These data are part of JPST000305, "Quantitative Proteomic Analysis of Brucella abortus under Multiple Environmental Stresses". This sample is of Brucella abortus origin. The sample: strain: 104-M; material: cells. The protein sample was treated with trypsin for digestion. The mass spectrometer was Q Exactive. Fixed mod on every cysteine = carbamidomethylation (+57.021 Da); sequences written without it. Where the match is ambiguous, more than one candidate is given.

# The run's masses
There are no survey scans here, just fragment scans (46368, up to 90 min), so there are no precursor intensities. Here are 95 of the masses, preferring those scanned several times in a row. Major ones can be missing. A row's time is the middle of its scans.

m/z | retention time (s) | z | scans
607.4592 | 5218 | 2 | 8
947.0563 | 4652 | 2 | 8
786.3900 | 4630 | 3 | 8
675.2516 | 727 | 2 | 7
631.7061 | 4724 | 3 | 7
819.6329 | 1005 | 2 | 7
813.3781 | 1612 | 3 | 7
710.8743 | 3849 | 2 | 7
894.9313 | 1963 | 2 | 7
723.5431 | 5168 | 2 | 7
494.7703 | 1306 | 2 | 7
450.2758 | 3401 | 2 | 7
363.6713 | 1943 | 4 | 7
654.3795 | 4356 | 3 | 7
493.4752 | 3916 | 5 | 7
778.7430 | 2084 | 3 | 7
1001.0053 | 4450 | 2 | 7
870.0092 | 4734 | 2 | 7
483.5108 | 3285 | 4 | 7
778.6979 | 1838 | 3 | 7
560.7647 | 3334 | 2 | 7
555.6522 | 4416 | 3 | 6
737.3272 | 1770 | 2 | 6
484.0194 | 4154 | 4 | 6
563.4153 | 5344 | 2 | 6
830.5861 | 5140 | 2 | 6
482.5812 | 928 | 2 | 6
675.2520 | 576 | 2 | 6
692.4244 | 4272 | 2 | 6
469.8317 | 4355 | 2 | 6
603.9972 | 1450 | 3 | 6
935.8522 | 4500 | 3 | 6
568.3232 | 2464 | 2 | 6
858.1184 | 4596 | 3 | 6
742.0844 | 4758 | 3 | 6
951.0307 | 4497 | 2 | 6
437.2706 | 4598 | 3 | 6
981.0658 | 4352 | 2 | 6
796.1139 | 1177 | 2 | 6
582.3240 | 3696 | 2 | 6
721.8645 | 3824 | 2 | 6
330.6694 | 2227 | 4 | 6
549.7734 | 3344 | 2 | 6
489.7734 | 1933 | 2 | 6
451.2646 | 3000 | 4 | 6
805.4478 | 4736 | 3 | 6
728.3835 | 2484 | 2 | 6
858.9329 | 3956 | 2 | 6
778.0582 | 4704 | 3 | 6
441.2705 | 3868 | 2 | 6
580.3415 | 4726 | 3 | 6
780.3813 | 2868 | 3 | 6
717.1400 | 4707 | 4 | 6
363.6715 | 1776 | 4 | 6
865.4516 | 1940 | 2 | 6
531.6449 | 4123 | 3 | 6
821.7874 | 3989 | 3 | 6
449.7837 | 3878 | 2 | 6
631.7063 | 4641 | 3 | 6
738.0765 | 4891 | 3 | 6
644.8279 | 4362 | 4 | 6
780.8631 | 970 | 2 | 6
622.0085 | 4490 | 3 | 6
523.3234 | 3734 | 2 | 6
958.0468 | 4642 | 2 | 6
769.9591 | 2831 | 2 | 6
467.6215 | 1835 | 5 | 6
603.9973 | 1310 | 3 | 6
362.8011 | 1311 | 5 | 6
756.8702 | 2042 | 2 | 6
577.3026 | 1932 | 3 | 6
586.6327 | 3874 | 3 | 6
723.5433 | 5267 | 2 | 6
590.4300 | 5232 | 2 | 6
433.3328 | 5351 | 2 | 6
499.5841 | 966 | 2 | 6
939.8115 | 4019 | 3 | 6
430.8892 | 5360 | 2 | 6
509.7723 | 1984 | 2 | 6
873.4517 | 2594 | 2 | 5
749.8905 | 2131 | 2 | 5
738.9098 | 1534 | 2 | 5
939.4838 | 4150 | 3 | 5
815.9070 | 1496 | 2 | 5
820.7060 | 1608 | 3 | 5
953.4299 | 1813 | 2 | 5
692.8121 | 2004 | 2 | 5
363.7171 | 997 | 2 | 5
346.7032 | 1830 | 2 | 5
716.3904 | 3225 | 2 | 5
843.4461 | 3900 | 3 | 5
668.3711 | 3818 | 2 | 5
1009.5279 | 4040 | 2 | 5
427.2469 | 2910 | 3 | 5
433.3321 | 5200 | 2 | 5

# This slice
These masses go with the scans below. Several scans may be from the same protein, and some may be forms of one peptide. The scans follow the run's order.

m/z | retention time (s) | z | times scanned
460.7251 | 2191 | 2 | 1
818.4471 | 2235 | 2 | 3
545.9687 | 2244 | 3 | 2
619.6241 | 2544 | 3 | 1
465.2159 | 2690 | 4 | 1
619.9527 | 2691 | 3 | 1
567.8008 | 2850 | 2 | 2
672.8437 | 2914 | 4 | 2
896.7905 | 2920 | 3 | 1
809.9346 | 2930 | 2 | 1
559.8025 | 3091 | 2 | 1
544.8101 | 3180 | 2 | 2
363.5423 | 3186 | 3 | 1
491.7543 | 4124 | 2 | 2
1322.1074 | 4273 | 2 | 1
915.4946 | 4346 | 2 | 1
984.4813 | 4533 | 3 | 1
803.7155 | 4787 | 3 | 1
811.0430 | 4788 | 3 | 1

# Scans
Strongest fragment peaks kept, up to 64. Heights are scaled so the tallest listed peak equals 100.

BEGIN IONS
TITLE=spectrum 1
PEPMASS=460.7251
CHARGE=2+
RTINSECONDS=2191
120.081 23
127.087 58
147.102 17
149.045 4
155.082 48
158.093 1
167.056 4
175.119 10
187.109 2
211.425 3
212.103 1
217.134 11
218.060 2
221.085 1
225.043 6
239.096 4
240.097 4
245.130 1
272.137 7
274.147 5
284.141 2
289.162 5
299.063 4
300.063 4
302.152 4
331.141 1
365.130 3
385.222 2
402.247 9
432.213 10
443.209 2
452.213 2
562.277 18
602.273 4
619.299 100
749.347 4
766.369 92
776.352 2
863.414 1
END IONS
Annotated peaks:
  175.119 y1 +R
  289.162 y2 +N
  402.247 y3 +L
  562.277 y4 +C
  619.299 y5 +G
  766.369 y6 +F
  863.414 y7 +P
  432.213 y7²⁺
  155.082 b2 +GP
  302.152 b3 +F
  158.093 y1-NH3
  272.137 y2-NH3
  385.222 y3-NH3
  602.273 y5-NH3
  749.347 y6-NH3
  284.141 b3-H2O
  127.087 a2
  452.213 p-NH3²⁺
  217.134 internal-PF-CO
  218.060 internal-GC
  245.130 internal-PF
  331.141 internal-GCL
  365.130 internal-FGC
  120.081 Imm-F
Interpretation: GPFGCLNR
Confidence: confident
From: glutaryl-CoA dehydrogenase (ETF) (BruAb1_1091, Q57D52)

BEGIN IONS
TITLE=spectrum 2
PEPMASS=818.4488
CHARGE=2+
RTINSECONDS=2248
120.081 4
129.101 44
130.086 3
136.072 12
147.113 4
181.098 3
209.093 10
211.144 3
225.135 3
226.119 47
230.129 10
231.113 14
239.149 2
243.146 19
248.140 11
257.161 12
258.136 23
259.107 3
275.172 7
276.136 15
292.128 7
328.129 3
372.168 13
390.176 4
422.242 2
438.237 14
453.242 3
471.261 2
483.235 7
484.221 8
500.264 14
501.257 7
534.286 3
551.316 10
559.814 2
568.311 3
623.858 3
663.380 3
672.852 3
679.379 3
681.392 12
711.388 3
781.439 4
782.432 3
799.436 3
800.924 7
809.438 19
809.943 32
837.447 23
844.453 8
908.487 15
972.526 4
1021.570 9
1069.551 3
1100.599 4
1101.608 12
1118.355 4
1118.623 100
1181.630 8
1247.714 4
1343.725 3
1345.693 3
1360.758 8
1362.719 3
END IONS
Annotated peaks:
  147.113 y1 +K
  275.172 y2 +Q
  438.237 y3 +Y
  551.316 y4 +L
  679.379 y5 +Q
  837.447 y7 +GT
  908.487 y8 +A
  1021.570 y9 +L
  1118.623 y10 +P
  559.814 y10²⁺
  623.858 y11²⁺ +K
  1360.758 y12 +N
  276.136 b2 +QF
  390.176 b3 +N
  799.436 b7
  129.101 y1-H2O
  130.086 y1-NH3
  257.161 y2-H2O
  534.286 y4-NH3
  1100.599 y10-H2O
  1101.608 y10-NH3
  259.107 b2-NH3
  372.168 b3-H2O
  500.264 b4-H2O
  711.388 b6-NH3
  781.439 b7-H2O
  782.432 b7-NH3
  1181.630 b11-NH3
  1343.725 b12-H2O
  672.852 b12-NH3²⁺
  248.140 a2
  809.438 p-H2O²⁺
  809.943 p-NH3²⁺
  211.144 internal-PL
  243.146 internal-NK
  292.128 internal-YQ
  568.311 internal-PLAGTQ
  120.081 Imm-F
Interpretation: QFNKPLAGTQLYQK
Confidence: confident
From: glutaryl-CoA dehydrogenase (ETF) (BruAb1_1091, Q57D52)

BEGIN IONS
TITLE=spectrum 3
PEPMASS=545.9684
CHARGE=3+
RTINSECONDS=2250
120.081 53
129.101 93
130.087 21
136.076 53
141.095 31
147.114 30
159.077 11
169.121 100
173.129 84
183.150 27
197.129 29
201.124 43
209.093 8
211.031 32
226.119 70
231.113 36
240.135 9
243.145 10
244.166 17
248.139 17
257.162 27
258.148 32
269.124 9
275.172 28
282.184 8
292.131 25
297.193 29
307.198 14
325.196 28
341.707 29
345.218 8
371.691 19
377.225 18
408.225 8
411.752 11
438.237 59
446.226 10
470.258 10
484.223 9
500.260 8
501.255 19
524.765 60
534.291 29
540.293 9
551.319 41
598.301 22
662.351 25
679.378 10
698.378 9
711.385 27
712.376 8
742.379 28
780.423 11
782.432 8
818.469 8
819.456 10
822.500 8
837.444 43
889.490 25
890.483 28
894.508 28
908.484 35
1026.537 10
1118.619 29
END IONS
Same neutral mass as scan 2, in a different charge state and at about the same time. The peaks in common include scan 2's y1, y2, y3, y4, y5, y7, y8 and y10.
Annotated peaks:
  147.114 y1 +K
  275.172 y2 +Q
  438.237 y3 +Y
  551.319 y4 +L
  679.378 y5 +Q
  780.423 y6 +T
  837.444 y7 +G
  908.484 y8 +A
  1118.619 y10 +PL
  129.101 y1-H2O
  130.087 y1-NH3
  257.162 y2-H2O
  258.148 y2-NH3
  534.291 y4-NH3
  662.351 y5-NH3
  890.483 y8-H2O
  446.226 y8-NH3²⁺
  500.260 b4-H2O
  598.301 b5-NH3
  711.385 b6-NH3
  470.258 b9-H2O²⁺
  248.139 a2
  540.293 p-NH3³⁺
  120.081 Imm-F
  136.076 Imm-Y
Interpretation: QFNKPLAGTQLYQK
Confidence: confident
From: glutaryl-CoA dehydrogenase (ETF) (BruAb1_1091, Q57D52)

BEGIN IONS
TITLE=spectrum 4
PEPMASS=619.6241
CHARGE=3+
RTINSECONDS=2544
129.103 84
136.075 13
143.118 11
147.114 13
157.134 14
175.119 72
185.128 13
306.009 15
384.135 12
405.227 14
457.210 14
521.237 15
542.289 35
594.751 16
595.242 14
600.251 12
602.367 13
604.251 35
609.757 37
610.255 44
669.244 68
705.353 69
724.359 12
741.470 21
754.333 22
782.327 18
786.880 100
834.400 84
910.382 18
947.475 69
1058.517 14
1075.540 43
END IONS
Annotated peaks:
  175.119 y1 +R
  405.227 y3 +VM
  542.289 y4 +H
  705.353 y5 +Y
  834.400 y6 +E
  947.475 y7 +I
  1075.540 y8 +Q
  384.135 b3 +DMH
  669.244 b7
  782.327 b8 +I
  910.382 b9 +Q
  1058.517 y8-NH3
  754.333 a8
  136.075 Imm-Y
Interpretation: DMHGGNGIQIEYHVMR
Confidence: confident
From: glutaryl-CoA dehydrogenase (ETF) (BruAb1_1091, Q57D52)

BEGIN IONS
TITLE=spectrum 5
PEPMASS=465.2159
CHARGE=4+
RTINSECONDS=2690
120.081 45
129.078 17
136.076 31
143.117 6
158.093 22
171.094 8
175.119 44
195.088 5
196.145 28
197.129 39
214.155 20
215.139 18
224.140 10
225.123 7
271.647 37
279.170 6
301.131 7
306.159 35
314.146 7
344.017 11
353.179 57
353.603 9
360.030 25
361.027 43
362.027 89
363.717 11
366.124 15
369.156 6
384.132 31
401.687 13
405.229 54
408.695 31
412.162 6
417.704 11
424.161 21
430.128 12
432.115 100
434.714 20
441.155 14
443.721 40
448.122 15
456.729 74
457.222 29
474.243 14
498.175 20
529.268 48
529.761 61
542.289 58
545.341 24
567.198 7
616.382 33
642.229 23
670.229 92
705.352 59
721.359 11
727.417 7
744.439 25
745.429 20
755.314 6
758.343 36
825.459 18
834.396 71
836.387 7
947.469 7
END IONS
Compared with scan 4, the neutral mass is about 0.98 Da heavier. Shared peaks include scan 4's b3, y1, y3, y4, y5, y6 and y7. Moved by the same mass: scan 4's b7 to 670.229.
Annotated peaks:
  175.119 y1 +R
  306.159 y2 +M
  405.229 y3 +V
  542.289 y4 +H
  271.647 y4²⁺
  705.352 y5 +Y
  353.179 y5²⁺
  834.396 y6 +E
  417.704 y6²⁺
  947.469 y7 +I
  474.243 y7²⁺
  384.132 b3 +DMH
  441.155 b4 +G
  498.175 b5 +G
  670.229 b7 +N(deam)G
  158.093 y1-NH3
  408.695 y6-H2O²⁺
  529.268 y8-H2O²⁺
  529.761 y8-NH3²⁺
  366.124 b3-H2O
  642.229 a7
  195.088 internal-HG
  301.131 internal-YH
  136.076 Imm-Y
Interpretation: DMHGGN(deam)GIQIEYHVMR
Confidence: fairly confident
From: glutaryl-CoA dehydrogenase (ETF) (BruAb1_1091, Q57D52)

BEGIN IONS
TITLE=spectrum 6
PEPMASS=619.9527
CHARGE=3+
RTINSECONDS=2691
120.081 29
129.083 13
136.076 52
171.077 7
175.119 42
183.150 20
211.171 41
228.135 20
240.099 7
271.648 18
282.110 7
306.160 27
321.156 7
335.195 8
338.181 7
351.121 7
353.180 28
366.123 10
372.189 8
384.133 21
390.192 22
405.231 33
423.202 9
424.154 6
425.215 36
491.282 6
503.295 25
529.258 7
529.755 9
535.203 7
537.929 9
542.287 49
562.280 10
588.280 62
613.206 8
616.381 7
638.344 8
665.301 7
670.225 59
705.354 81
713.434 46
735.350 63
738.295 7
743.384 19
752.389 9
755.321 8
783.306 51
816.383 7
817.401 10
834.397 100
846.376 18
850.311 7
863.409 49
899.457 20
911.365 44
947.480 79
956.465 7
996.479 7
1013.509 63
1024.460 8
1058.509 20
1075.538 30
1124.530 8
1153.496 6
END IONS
The same neutral mass as scan 5, in a different charge state and at about the same time. The peaks in common include scan 5's y2, y3, y4, y4²⁺, y5, y5²⁺, y6 and y7.
Annotated peaks:
  175.119 y1 +R
  306.160 y2 +M
  405.231 y3 +V
  542.287 y4 +H
  271.648 y4²⁺
  705.354 y5 +Y
  353.180 y5²⁺
  834.397 y6 +E
  947.480 y7 +I
  1075.538 y8 +Q
  537.929 y14³⁺
  384.133 b3 +DMH
  613.206 b6 +GGN(deam)
  670.225 b7 +G
  783.306 b8 +I
  911.365 b9 +Q
  1024.460 b10 +I
  1153.496 b11 +E
  816.383 y6-H2O
  1058.509 y8-NH3
  529.755 y8-NH3²⁺
  366.123 b3-H2O
  755.321 a8
  136.076 Imm-Y
Interpretation: DMHGGN(deam)GIQIEYHVMR
Confidence: fairly confident
From: glutaryl-CoA dehydrogenase (ETF) (BruAb1_1091, Q57D52)

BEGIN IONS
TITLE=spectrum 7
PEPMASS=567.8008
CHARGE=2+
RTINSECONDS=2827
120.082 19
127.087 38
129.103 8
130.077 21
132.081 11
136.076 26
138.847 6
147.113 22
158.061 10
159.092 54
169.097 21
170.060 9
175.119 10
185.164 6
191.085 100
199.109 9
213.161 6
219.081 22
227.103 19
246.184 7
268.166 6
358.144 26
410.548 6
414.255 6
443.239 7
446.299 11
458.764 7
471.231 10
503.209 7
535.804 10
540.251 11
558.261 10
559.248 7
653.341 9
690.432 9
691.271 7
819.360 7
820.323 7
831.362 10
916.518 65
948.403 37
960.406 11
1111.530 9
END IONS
Annotated peaks:
  147.113 y1 +K
  246.184 y2 +V
  446.299 y4 +SI
  916.518 y8
  458.764 y8²⁺
  219.081 b2 +M(ox)A
  129.103 y1-H2O
  191.085 a2
  535.804 p-CH4SO²⁺
  358.144 internal-PEM
  471.231 internal-PEMI
  558.261 internal-PEMIS
Interpretation: M(ox)APEMISIVK
Confidence: confident
From: glutaryl-CoA dehydrogenase (ETF) (BruAb1_1091, Q57D52)

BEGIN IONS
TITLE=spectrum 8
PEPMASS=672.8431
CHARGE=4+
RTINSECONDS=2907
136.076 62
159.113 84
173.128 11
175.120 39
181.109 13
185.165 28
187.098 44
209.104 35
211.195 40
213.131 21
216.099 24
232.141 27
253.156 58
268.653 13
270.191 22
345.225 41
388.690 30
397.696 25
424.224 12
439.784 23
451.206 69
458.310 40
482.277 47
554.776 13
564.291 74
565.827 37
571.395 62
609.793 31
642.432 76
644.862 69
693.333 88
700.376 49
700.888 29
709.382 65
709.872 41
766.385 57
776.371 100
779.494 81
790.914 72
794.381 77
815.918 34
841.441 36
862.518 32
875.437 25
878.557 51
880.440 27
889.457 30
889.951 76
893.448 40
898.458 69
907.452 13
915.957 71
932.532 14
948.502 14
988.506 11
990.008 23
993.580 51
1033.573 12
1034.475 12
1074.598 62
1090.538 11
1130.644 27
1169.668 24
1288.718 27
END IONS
Annotated peaks:
  175.120 y1 +R
  232.141 y2 +G
  345.225 y3 +L
  458.310 y4 +I
  571.395 y5 +L
  642.432 y6 +A
  779.494 y7 +H
  878.557 y8 +V
  439.784 y8²⁺
  993.580 y9 +D
  1130.644 y10 +H
  565.827 y10²⁺
  1288.718 y12 +GT
  644.862 y12²⁺
  709.382 y13²⁺ +E
  790.914 y14²⁺ +Y
  841.441 y15²⁺ +T
  898.458 y16²⁺ +N
  209.104 b2 +HA
  451.206 b4 +QN
  564.291 b5 +L
  693.333 b6 +E
  794.381 b7 +T
  397.696 b7²⁺
  893.448 b8 +V
  554.776 b10²⁺ +NT
  700.376 y13-H2O²⁺
  889.457 y16-H2O²⁺
  889.951 y16-NH3²⁺
  990.008 y18-NH3²⁺
  776.371 b7-H2O
  388.690 b7-H2O²⁺
  875.437 b8-H2O
  1090.538 b10-H2O
  181.109 a2
  766.385 a7
  216.099 internal-NT
  136.076 Imm-Y
Interpretation: HAQNLETVNTYEGTHDVHALILGR
Confidence: confident
From: glutaryl-CoA dehydrogenase (ETF) (BruAb1_1091, Q57D52)

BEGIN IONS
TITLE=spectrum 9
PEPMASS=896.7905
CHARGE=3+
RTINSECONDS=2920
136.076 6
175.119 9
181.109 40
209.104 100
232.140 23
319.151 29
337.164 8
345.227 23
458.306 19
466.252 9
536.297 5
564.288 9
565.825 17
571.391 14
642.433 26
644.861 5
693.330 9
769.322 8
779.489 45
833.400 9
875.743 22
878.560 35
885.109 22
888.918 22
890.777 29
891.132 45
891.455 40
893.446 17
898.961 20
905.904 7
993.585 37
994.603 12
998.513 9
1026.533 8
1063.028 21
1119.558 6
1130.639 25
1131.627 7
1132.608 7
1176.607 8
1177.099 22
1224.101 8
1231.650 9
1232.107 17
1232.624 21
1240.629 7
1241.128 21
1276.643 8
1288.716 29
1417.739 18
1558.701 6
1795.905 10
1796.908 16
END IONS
The same neutral mass as scan 8, in a different charge state and at about the same time. Recurring here: that scan's y6, y7, y8, y9, y10, y10²⁺, y12 and y12²⁺.
Annotated peaks:
  175.119 y1 +R
  232.140 y2 +G
  345.227 y3 +L
  458.306 y4 +I
  571.391 y5 +L
  642.433 y6 +A
  779.489 y7 +H
  878.560 y8 +V
  993.585 y9 +D
  1130.639 y10 +H
  565.825 y10²⁺
  1288.716 y12 +GT
  644.861 y12²⁺
  1417.739 y13 +E
  1795.905 y16 +NTY
  998.513 y18²⁺ +TV
  1063.028 y19²⁺ +E
  1119.558 y20²⁺ +L
  1176.607 y21²⁺ +N
  1240.629 y22²⁺ +Q
  209.104 b2 +HA
  337.164 b3 +Q
  564.288 b5 +NL
  693.330 b6 +E
  893.446 b8 +TV
  1558.701 b14
  905.904 b16²⁺ +HD
  1232.107 y22-NH3²⁺
  319.151 b3-H2O
  181.109 a2
  536.297 a5
  890.777 p-H2O³⁺
  136.076 Imm-Y
  1241.128 y22²⁺ iso1
  1796.908 y16 iso1
Interpretation: HAQNLETVNTYEGTHDVHALILGR
Confidence: confident
From: glutaryl-CoA dehydrogenase (ETF) (BruAb1_1091, Q57D52)

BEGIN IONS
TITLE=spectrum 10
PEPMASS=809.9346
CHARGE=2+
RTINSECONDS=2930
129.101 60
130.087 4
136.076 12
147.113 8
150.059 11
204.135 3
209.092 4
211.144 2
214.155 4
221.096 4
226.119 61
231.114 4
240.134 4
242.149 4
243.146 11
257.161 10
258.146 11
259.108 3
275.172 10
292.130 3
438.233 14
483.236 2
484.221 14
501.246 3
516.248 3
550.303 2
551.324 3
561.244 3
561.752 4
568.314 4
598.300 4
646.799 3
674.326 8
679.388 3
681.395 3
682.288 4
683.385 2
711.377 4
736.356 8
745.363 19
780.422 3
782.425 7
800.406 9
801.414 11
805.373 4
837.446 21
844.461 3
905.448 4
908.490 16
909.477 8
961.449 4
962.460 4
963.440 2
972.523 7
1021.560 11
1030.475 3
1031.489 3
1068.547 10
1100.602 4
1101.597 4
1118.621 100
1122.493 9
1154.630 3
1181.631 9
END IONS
Relative to scan 2, this peptide measures about 17.03 Da lighter. Shared peaks include scan 2's y1, y2, y3, y4, y7, y8, y9 and y10. Moved by the same mass: that scan's b2 to 259.108, b7 to 782.425.
Annotated peaks:
  147.113 y1 +K
  275.172 y2 +Q
  438.233 y3 +Y
  551.324 y4 +L
  780.422 y6 +TQ
  837.446 y7 +G
  908.490 y8 +A
  1021.560 y9 +L
  1118.621 y10 +P
  259.108 b2 +(pyro)-QF
  501.246 b4 +NK
  598.300 b5 +P
  711.377 b6 +L
  782.425 b7 +A
  1068.547 b10 +GTQ
  1181.631 b11 +L
  129.101 y1-H2O
  130.087 y1-NH3
  257.161 y2-H2O
  258.146 y2-NH3
  1100.602 y10-H2O
  1101.597 y10-NH3
  483.236 b4-H2O
  484.221 b4-NH3
  231.114 a2
  683.385 a6
  801.414 p-NH3²⁺
  211.144 internal-PL
  214.155 internal-QL-CO
  242.149 internal-QL
  243.146 internal-NK
  292.130 internal-YQ
  136.076 Imm-Y
Interpretation: (pyro)-QFNKPLAGTQLYQK
Confidence: confident
From: glutaryl-CoA dehydrogenase (ETF) (BruAb1_1091, Q57D52)

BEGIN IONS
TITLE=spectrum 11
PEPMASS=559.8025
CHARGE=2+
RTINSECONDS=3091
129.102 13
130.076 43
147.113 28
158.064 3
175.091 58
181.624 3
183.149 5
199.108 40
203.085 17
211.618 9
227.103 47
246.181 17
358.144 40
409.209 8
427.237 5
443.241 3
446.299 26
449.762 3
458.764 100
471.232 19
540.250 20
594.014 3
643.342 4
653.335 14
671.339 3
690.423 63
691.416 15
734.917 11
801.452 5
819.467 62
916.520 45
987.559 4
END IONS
Relative to scan 7, this peptide measures about 16.00 Da lighter. The peaks in common include that scan's y1, y2, y4, y8 and y8²⁺. Moved by the same mass: that scan's b2 to 203.085.
Annotated peaks:
  147.113 y1 +K
  246.181 y2 +V
  446.299 y4 +SI
  690.423 y6 +MI
  819.467 y7 +E
  916.520 y8 +P
  458.764 y8²⁺
  987.559 y9 +A
  203.085 b2 +MA
  129.102 y1-H2O
  801.452 y7-H2O
  449.762 y8-H2O²⁺
  175.091 a2
  199.108 internal-PE-CO
  227.103 internal-PE
  358.144 internal-PEM
  471.232 internal-PEMI
Interpretation: MAPEMISIVK
Confidence: confident
From: glutaryl-CoA dehydrogenase (ETF) (BruAb1_1091, Q57D52)

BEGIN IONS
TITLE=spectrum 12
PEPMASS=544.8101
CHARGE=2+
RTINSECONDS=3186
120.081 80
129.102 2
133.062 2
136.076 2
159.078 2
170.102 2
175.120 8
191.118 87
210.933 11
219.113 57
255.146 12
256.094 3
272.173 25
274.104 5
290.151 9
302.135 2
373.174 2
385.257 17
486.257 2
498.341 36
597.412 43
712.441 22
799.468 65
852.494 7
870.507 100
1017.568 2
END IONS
Annotated peaks:
  175.120 y1 +R
  272.173 y2 +P
  385.257 y3 +L
  498.341 y4 +L
  597.412 y5 +V
  712.441 y6 +D
  799.468 y7 +S
  870.507 y8 +A
  1017.568 y9 +F
  219.113 b2 +AF
  290.151 b3 +A
  255.146 y2-NH3
  852.494 y8-H2O
  191.118 a2
  159.078 internal-AS
  256.094 internal-ASD-H2O
  274.104 internal-ASD
  302.135 internal-SDV
  373.174 internal-ASDV
  120.081 Imm-F
Interpretation: AFASDVLLPR
Confidence: confident
From: glutaryl-CoA dehydrogenase (ETF) (BruAb1_1091, Q57D52)

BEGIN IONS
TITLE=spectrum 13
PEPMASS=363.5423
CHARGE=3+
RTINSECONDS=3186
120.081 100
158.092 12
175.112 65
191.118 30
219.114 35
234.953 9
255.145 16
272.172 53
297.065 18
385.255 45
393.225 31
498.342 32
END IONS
The same neutral mass as scan 12, at another charge and at about the same time. The peaks in common include that scan's b2, y2, y3 and y4.
Annotated peaks:
  272.172 y2 +PR
  385.255 y3 +L
  498.342 y4 +L
  219.114 b2 +AF
  158.092 y1-NH3
  255.145 y2-NH3
  191.118 a2
  120.081 Imm-F
Interpretation: AFASDVLLPR
Confidence: fairly confident
From: glutaryl-CoA dehydrogenase (ETF) (BruAb1_1091, Q57D52)

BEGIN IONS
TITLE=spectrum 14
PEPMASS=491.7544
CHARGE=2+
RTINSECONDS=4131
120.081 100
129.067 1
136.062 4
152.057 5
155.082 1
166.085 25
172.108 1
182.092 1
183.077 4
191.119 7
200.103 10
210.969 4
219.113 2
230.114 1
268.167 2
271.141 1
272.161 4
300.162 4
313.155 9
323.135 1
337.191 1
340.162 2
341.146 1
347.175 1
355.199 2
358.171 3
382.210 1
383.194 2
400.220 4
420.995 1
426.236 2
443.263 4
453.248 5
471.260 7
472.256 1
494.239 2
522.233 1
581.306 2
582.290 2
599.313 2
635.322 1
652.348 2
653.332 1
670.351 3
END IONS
Annotated peaks:
  166.085 y1 +F
  313.155 y2 +F
  200.103 b2 +AQ
  358.171 b4 +TG
  471.260 b5 +I
  599.313 b6 +Q
  670.351 b7 +A
  494.239 y4-H2O
  182.092 b2-H2O
  183.077 b2-NH3
  340.162 b4-H2O
  341.146 b4-NH3
  453.248 b5-H2O
  581.306 b6-H2O
  582.290 b6-NH3
  652.348 b7-H2O
  653.332 b7-NH3
  172.108 a2
  443.263 a5
  191.119 internal-AF-CO
  219.113 internal-AF
  230.114 internal-QT
  272.161 internal-TGI
  400.220 internal-QTGI
  120.081 Imm-F
Interpretation: AQTGIQAFF
Confidence: confident
From: glutaryl-CoA dehydrogenase (ETF) (BruAb1_1091, Q57D52)

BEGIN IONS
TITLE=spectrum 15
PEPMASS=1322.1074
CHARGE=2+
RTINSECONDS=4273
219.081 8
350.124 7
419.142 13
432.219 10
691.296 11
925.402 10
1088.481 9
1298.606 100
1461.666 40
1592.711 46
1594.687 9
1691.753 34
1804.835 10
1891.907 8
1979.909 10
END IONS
Annotated peaks:
  432.219 y3 +EQR
  691.296 y6 +GSD
  925.402 y8 +AY
  1088.481 y9 +Y
  1298.606 y11 +PI
  1461.666 y12 +Y
  1592.711 y13 +M
  1691.753 y14 +V
  1804.835 y15 +L
  1891.907 y16 +S
  219.081 b2 +SM
  350.124 b3 +M
  419.142 b4-H2O
Interpretation: SMMSVQSSLVMYPIYAYGSDEQR isolated at M+1
Confidence: confident
From: glutaryl-CoA dehydrogenase (ETF) (BruAb1_1091, Q57D52)

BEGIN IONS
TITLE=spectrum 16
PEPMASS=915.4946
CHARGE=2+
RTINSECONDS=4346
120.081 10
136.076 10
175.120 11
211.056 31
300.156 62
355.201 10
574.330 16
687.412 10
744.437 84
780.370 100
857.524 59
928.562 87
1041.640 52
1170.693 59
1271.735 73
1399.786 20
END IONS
Annotated peaks:
  175.120 y1 +R
  574.330 y5
  687.412 y6 +I
  744.437 y7 +G
  857.524 y8 +L
  928.562 y9 +A
  1041.640 y10 +I
  1170.693 y11 +E
  1271.735 y12 +T
  1399.786 y13 +Q
  300.156 b3 +LAD
Interpretation: LADMQTEIALGIQASLR
Confidence: confident
From: glutaryl-CoA dehydrogenase (ETF) (BruAb1_1091, Q57D52)

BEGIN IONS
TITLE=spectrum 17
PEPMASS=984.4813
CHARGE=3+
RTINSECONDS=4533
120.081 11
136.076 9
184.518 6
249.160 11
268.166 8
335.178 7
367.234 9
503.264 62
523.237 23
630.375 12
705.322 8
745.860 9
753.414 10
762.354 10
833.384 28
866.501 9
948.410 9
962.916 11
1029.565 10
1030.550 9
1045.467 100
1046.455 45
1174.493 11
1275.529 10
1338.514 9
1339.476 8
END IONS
Annotated peaks:
  335.178 y3 +GMK
  503.264 y5 +PA
  705.322 y7 +SD
  762.354 y8 +G
  833.384 y9 +A
  948.410 y10 +D
  1045.467 y11 +P
  523.237 y11²⁺
  1174.493 y12 +E
  1275.529 y13 +T
  1029.565 b10
  249.160 a2
  268.166 internal-LPG
  367.234 internal-PGLV
  120.081 Imm-F
  136.076 Imm-Y
Interpretation: YLPGLVSGELIGCFGLTEPDAGSDPAGMK
Confidence: fairly confident
From: glutaryl-CoA dehydrogenase (ETF) (BruAb1_1091, Q57D52)

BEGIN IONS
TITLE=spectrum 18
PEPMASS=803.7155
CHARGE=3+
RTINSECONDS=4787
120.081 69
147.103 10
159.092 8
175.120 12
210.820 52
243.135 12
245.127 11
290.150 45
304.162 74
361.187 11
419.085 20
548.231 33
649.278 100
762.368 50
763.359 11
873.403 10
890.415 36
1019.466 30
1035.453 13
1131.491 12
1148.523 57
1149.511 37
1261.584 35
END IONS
Annotated peaks:
  175.120 y1 +R
  304.162 y2 +E
  548.231 y4 +ED
  649.278 y5 +T
  762.368 y6 +L
  890.415 y7 +Q
  1019.466 y8 +E
  1261.584 y10 +LE
  290.150 b3 +AAF
  361.187 b4 +A
  1035.453 b9
  1148.523 b10 +L
  873.403 y7-NH3
  1131.491 y9-NH3
  243.135 internal-LE
  245.127 internal-PF
  120.081 Imm-F
  159.092 Imm-W
Interpretation: AAFAWEDPFLLEEQLTEDER
Confidence: confident
From: glutaryl-CoA dehydrogenase (ETF) (BruAb1_1091, Q57D52)

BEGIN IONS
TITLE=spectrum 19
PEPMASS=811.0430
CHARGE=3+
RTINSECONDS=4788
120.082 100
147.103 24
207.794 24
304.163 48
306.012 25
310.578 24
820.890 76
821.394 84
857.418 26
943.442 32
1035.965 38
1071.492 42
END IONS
Annotated peaks:
  304.163 y2 +ER
  820.890 y13²⁺
  1035.965 y16²⁺ +WED
  1071.492 y17²⁺ +A
  120.082 Imm-F
  821.394 y13²⁺ iso1
Interpretation: AAFAWEDPFLLEEQLTEDER + a sodium ion in place of a proton (+21.982 Da) (site open)
Confidence: doubtful
From: glutaryl-CoA dehydrogenase (ETF) (BruAb1_1091, Q57D52), if the peptide is right

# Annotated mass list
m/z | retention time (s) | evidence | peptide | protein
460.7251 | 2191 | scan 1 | GPFGCLNR | glutaryl-CoA dehydrogenase (ETF) (Q57D52)
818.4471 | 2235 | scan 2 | QFNKPLAGTQLYQK | glutaryl-CoA dehydrogenase (ETF) (Q57D52)
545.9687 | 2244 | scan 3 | QFNKPLAGTQLYQK | glutaryl-CoA dehydrogenase (ETF) (Q57D52)
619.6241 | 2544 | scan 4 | DMHGGNGIQIEYHVMR | glutaryl-CoA dehydrogenase (ETF) (Q57D52)
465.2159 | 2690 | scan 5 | DMHGGN(deam)GIQIEYHVMR | glutaryl-CoA dehydrogenase (ETF) (Q57D52)
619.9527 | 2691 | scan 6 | DMHGGN(deam)GIQIEYHVMR | glutaryl-CoA dehydrogenase (ETF) (Q57D52)
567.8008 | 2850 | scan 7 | M(ox)APEMISIVK | glutaryl-CoA dehydrogenase (ETF) (Q57D52)
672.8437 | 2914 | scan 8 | HAQNLETVNTYEGTHDVHALILGR | glutaryl-CoA dehydrogenase (ETF) (Q57D52)
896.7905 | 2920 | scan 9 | HAQNLETVNTYEGTHDVHALILGR | glutaryl-CoA dehydrogenase (ETF) (Q57D52)
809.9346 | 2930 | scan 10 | (pyro)-QFNKPLAGTQLYQK | glutaryl-CoA dehydrogenase (ETF) (Q57D52)
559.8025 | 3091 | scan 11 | MAPEMISIVK | glutaryl-CoA dehydrogenase (ETF) (Q57D52)
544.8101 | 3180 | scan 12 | AFASDVLLPR | glutaryl-CoA dehydrogenase (ETF) (Q57D52)
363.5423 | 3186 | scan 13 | AFASDVLLPR | glutaryl-CoA dehydrogenase (ETF) (Q57D52)
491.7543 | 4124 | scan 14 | AQTGIQAFF | glutaryl-CoA dehydrogenase (ETF) (Q57D52)
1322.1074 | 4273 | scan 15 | SMMSVQSSLVMYPIYAYGSDEQR isolated at M+1 | glutaryl-CoA dehydrogenase (ETF) (Q57D52)
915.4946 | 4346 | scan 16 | LADMQTEIALGIQASLR | glutaryl-CoA dehydrogenase (ETF) (Q57D52)
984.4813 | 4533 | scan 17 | YLPGLVSGELIGCFGLTEPDAGSDPAGMK | glutaryl-CoA dehydrogenase (ETF) (Q57D52)
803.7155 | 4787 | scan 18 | AAFAWEDPFLLEEQLTEDER | glutaryl-CoA dehydrogenase (ETF) (Q57D52)
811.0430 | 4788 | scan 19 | AAFAWEDPFLLEEQLTEDER with a sodium ion in place of a proton (+21.982 Da); the site is not settled (only a guess) | glutaryl-CoA dehydrogenase (ETF) (Q57D52), if the peptide is right

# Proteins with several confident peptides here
- Scans 1, 2, 3, 4, 5, 6, 7, 8, 9, 10, 11, 12, 13, 14, 15, 16, 17 and 18: 11 peptides of glutaryl-CoA dehydrogenase (ETF) (BruAb1_1091, Q57D52). These scans cover residues 4-23, 31-40, 98-120, 123-151, 244-251, 280-293, 295-311, 321-330 and 346-394 of its 394 residues. Scan 19 may belong here too.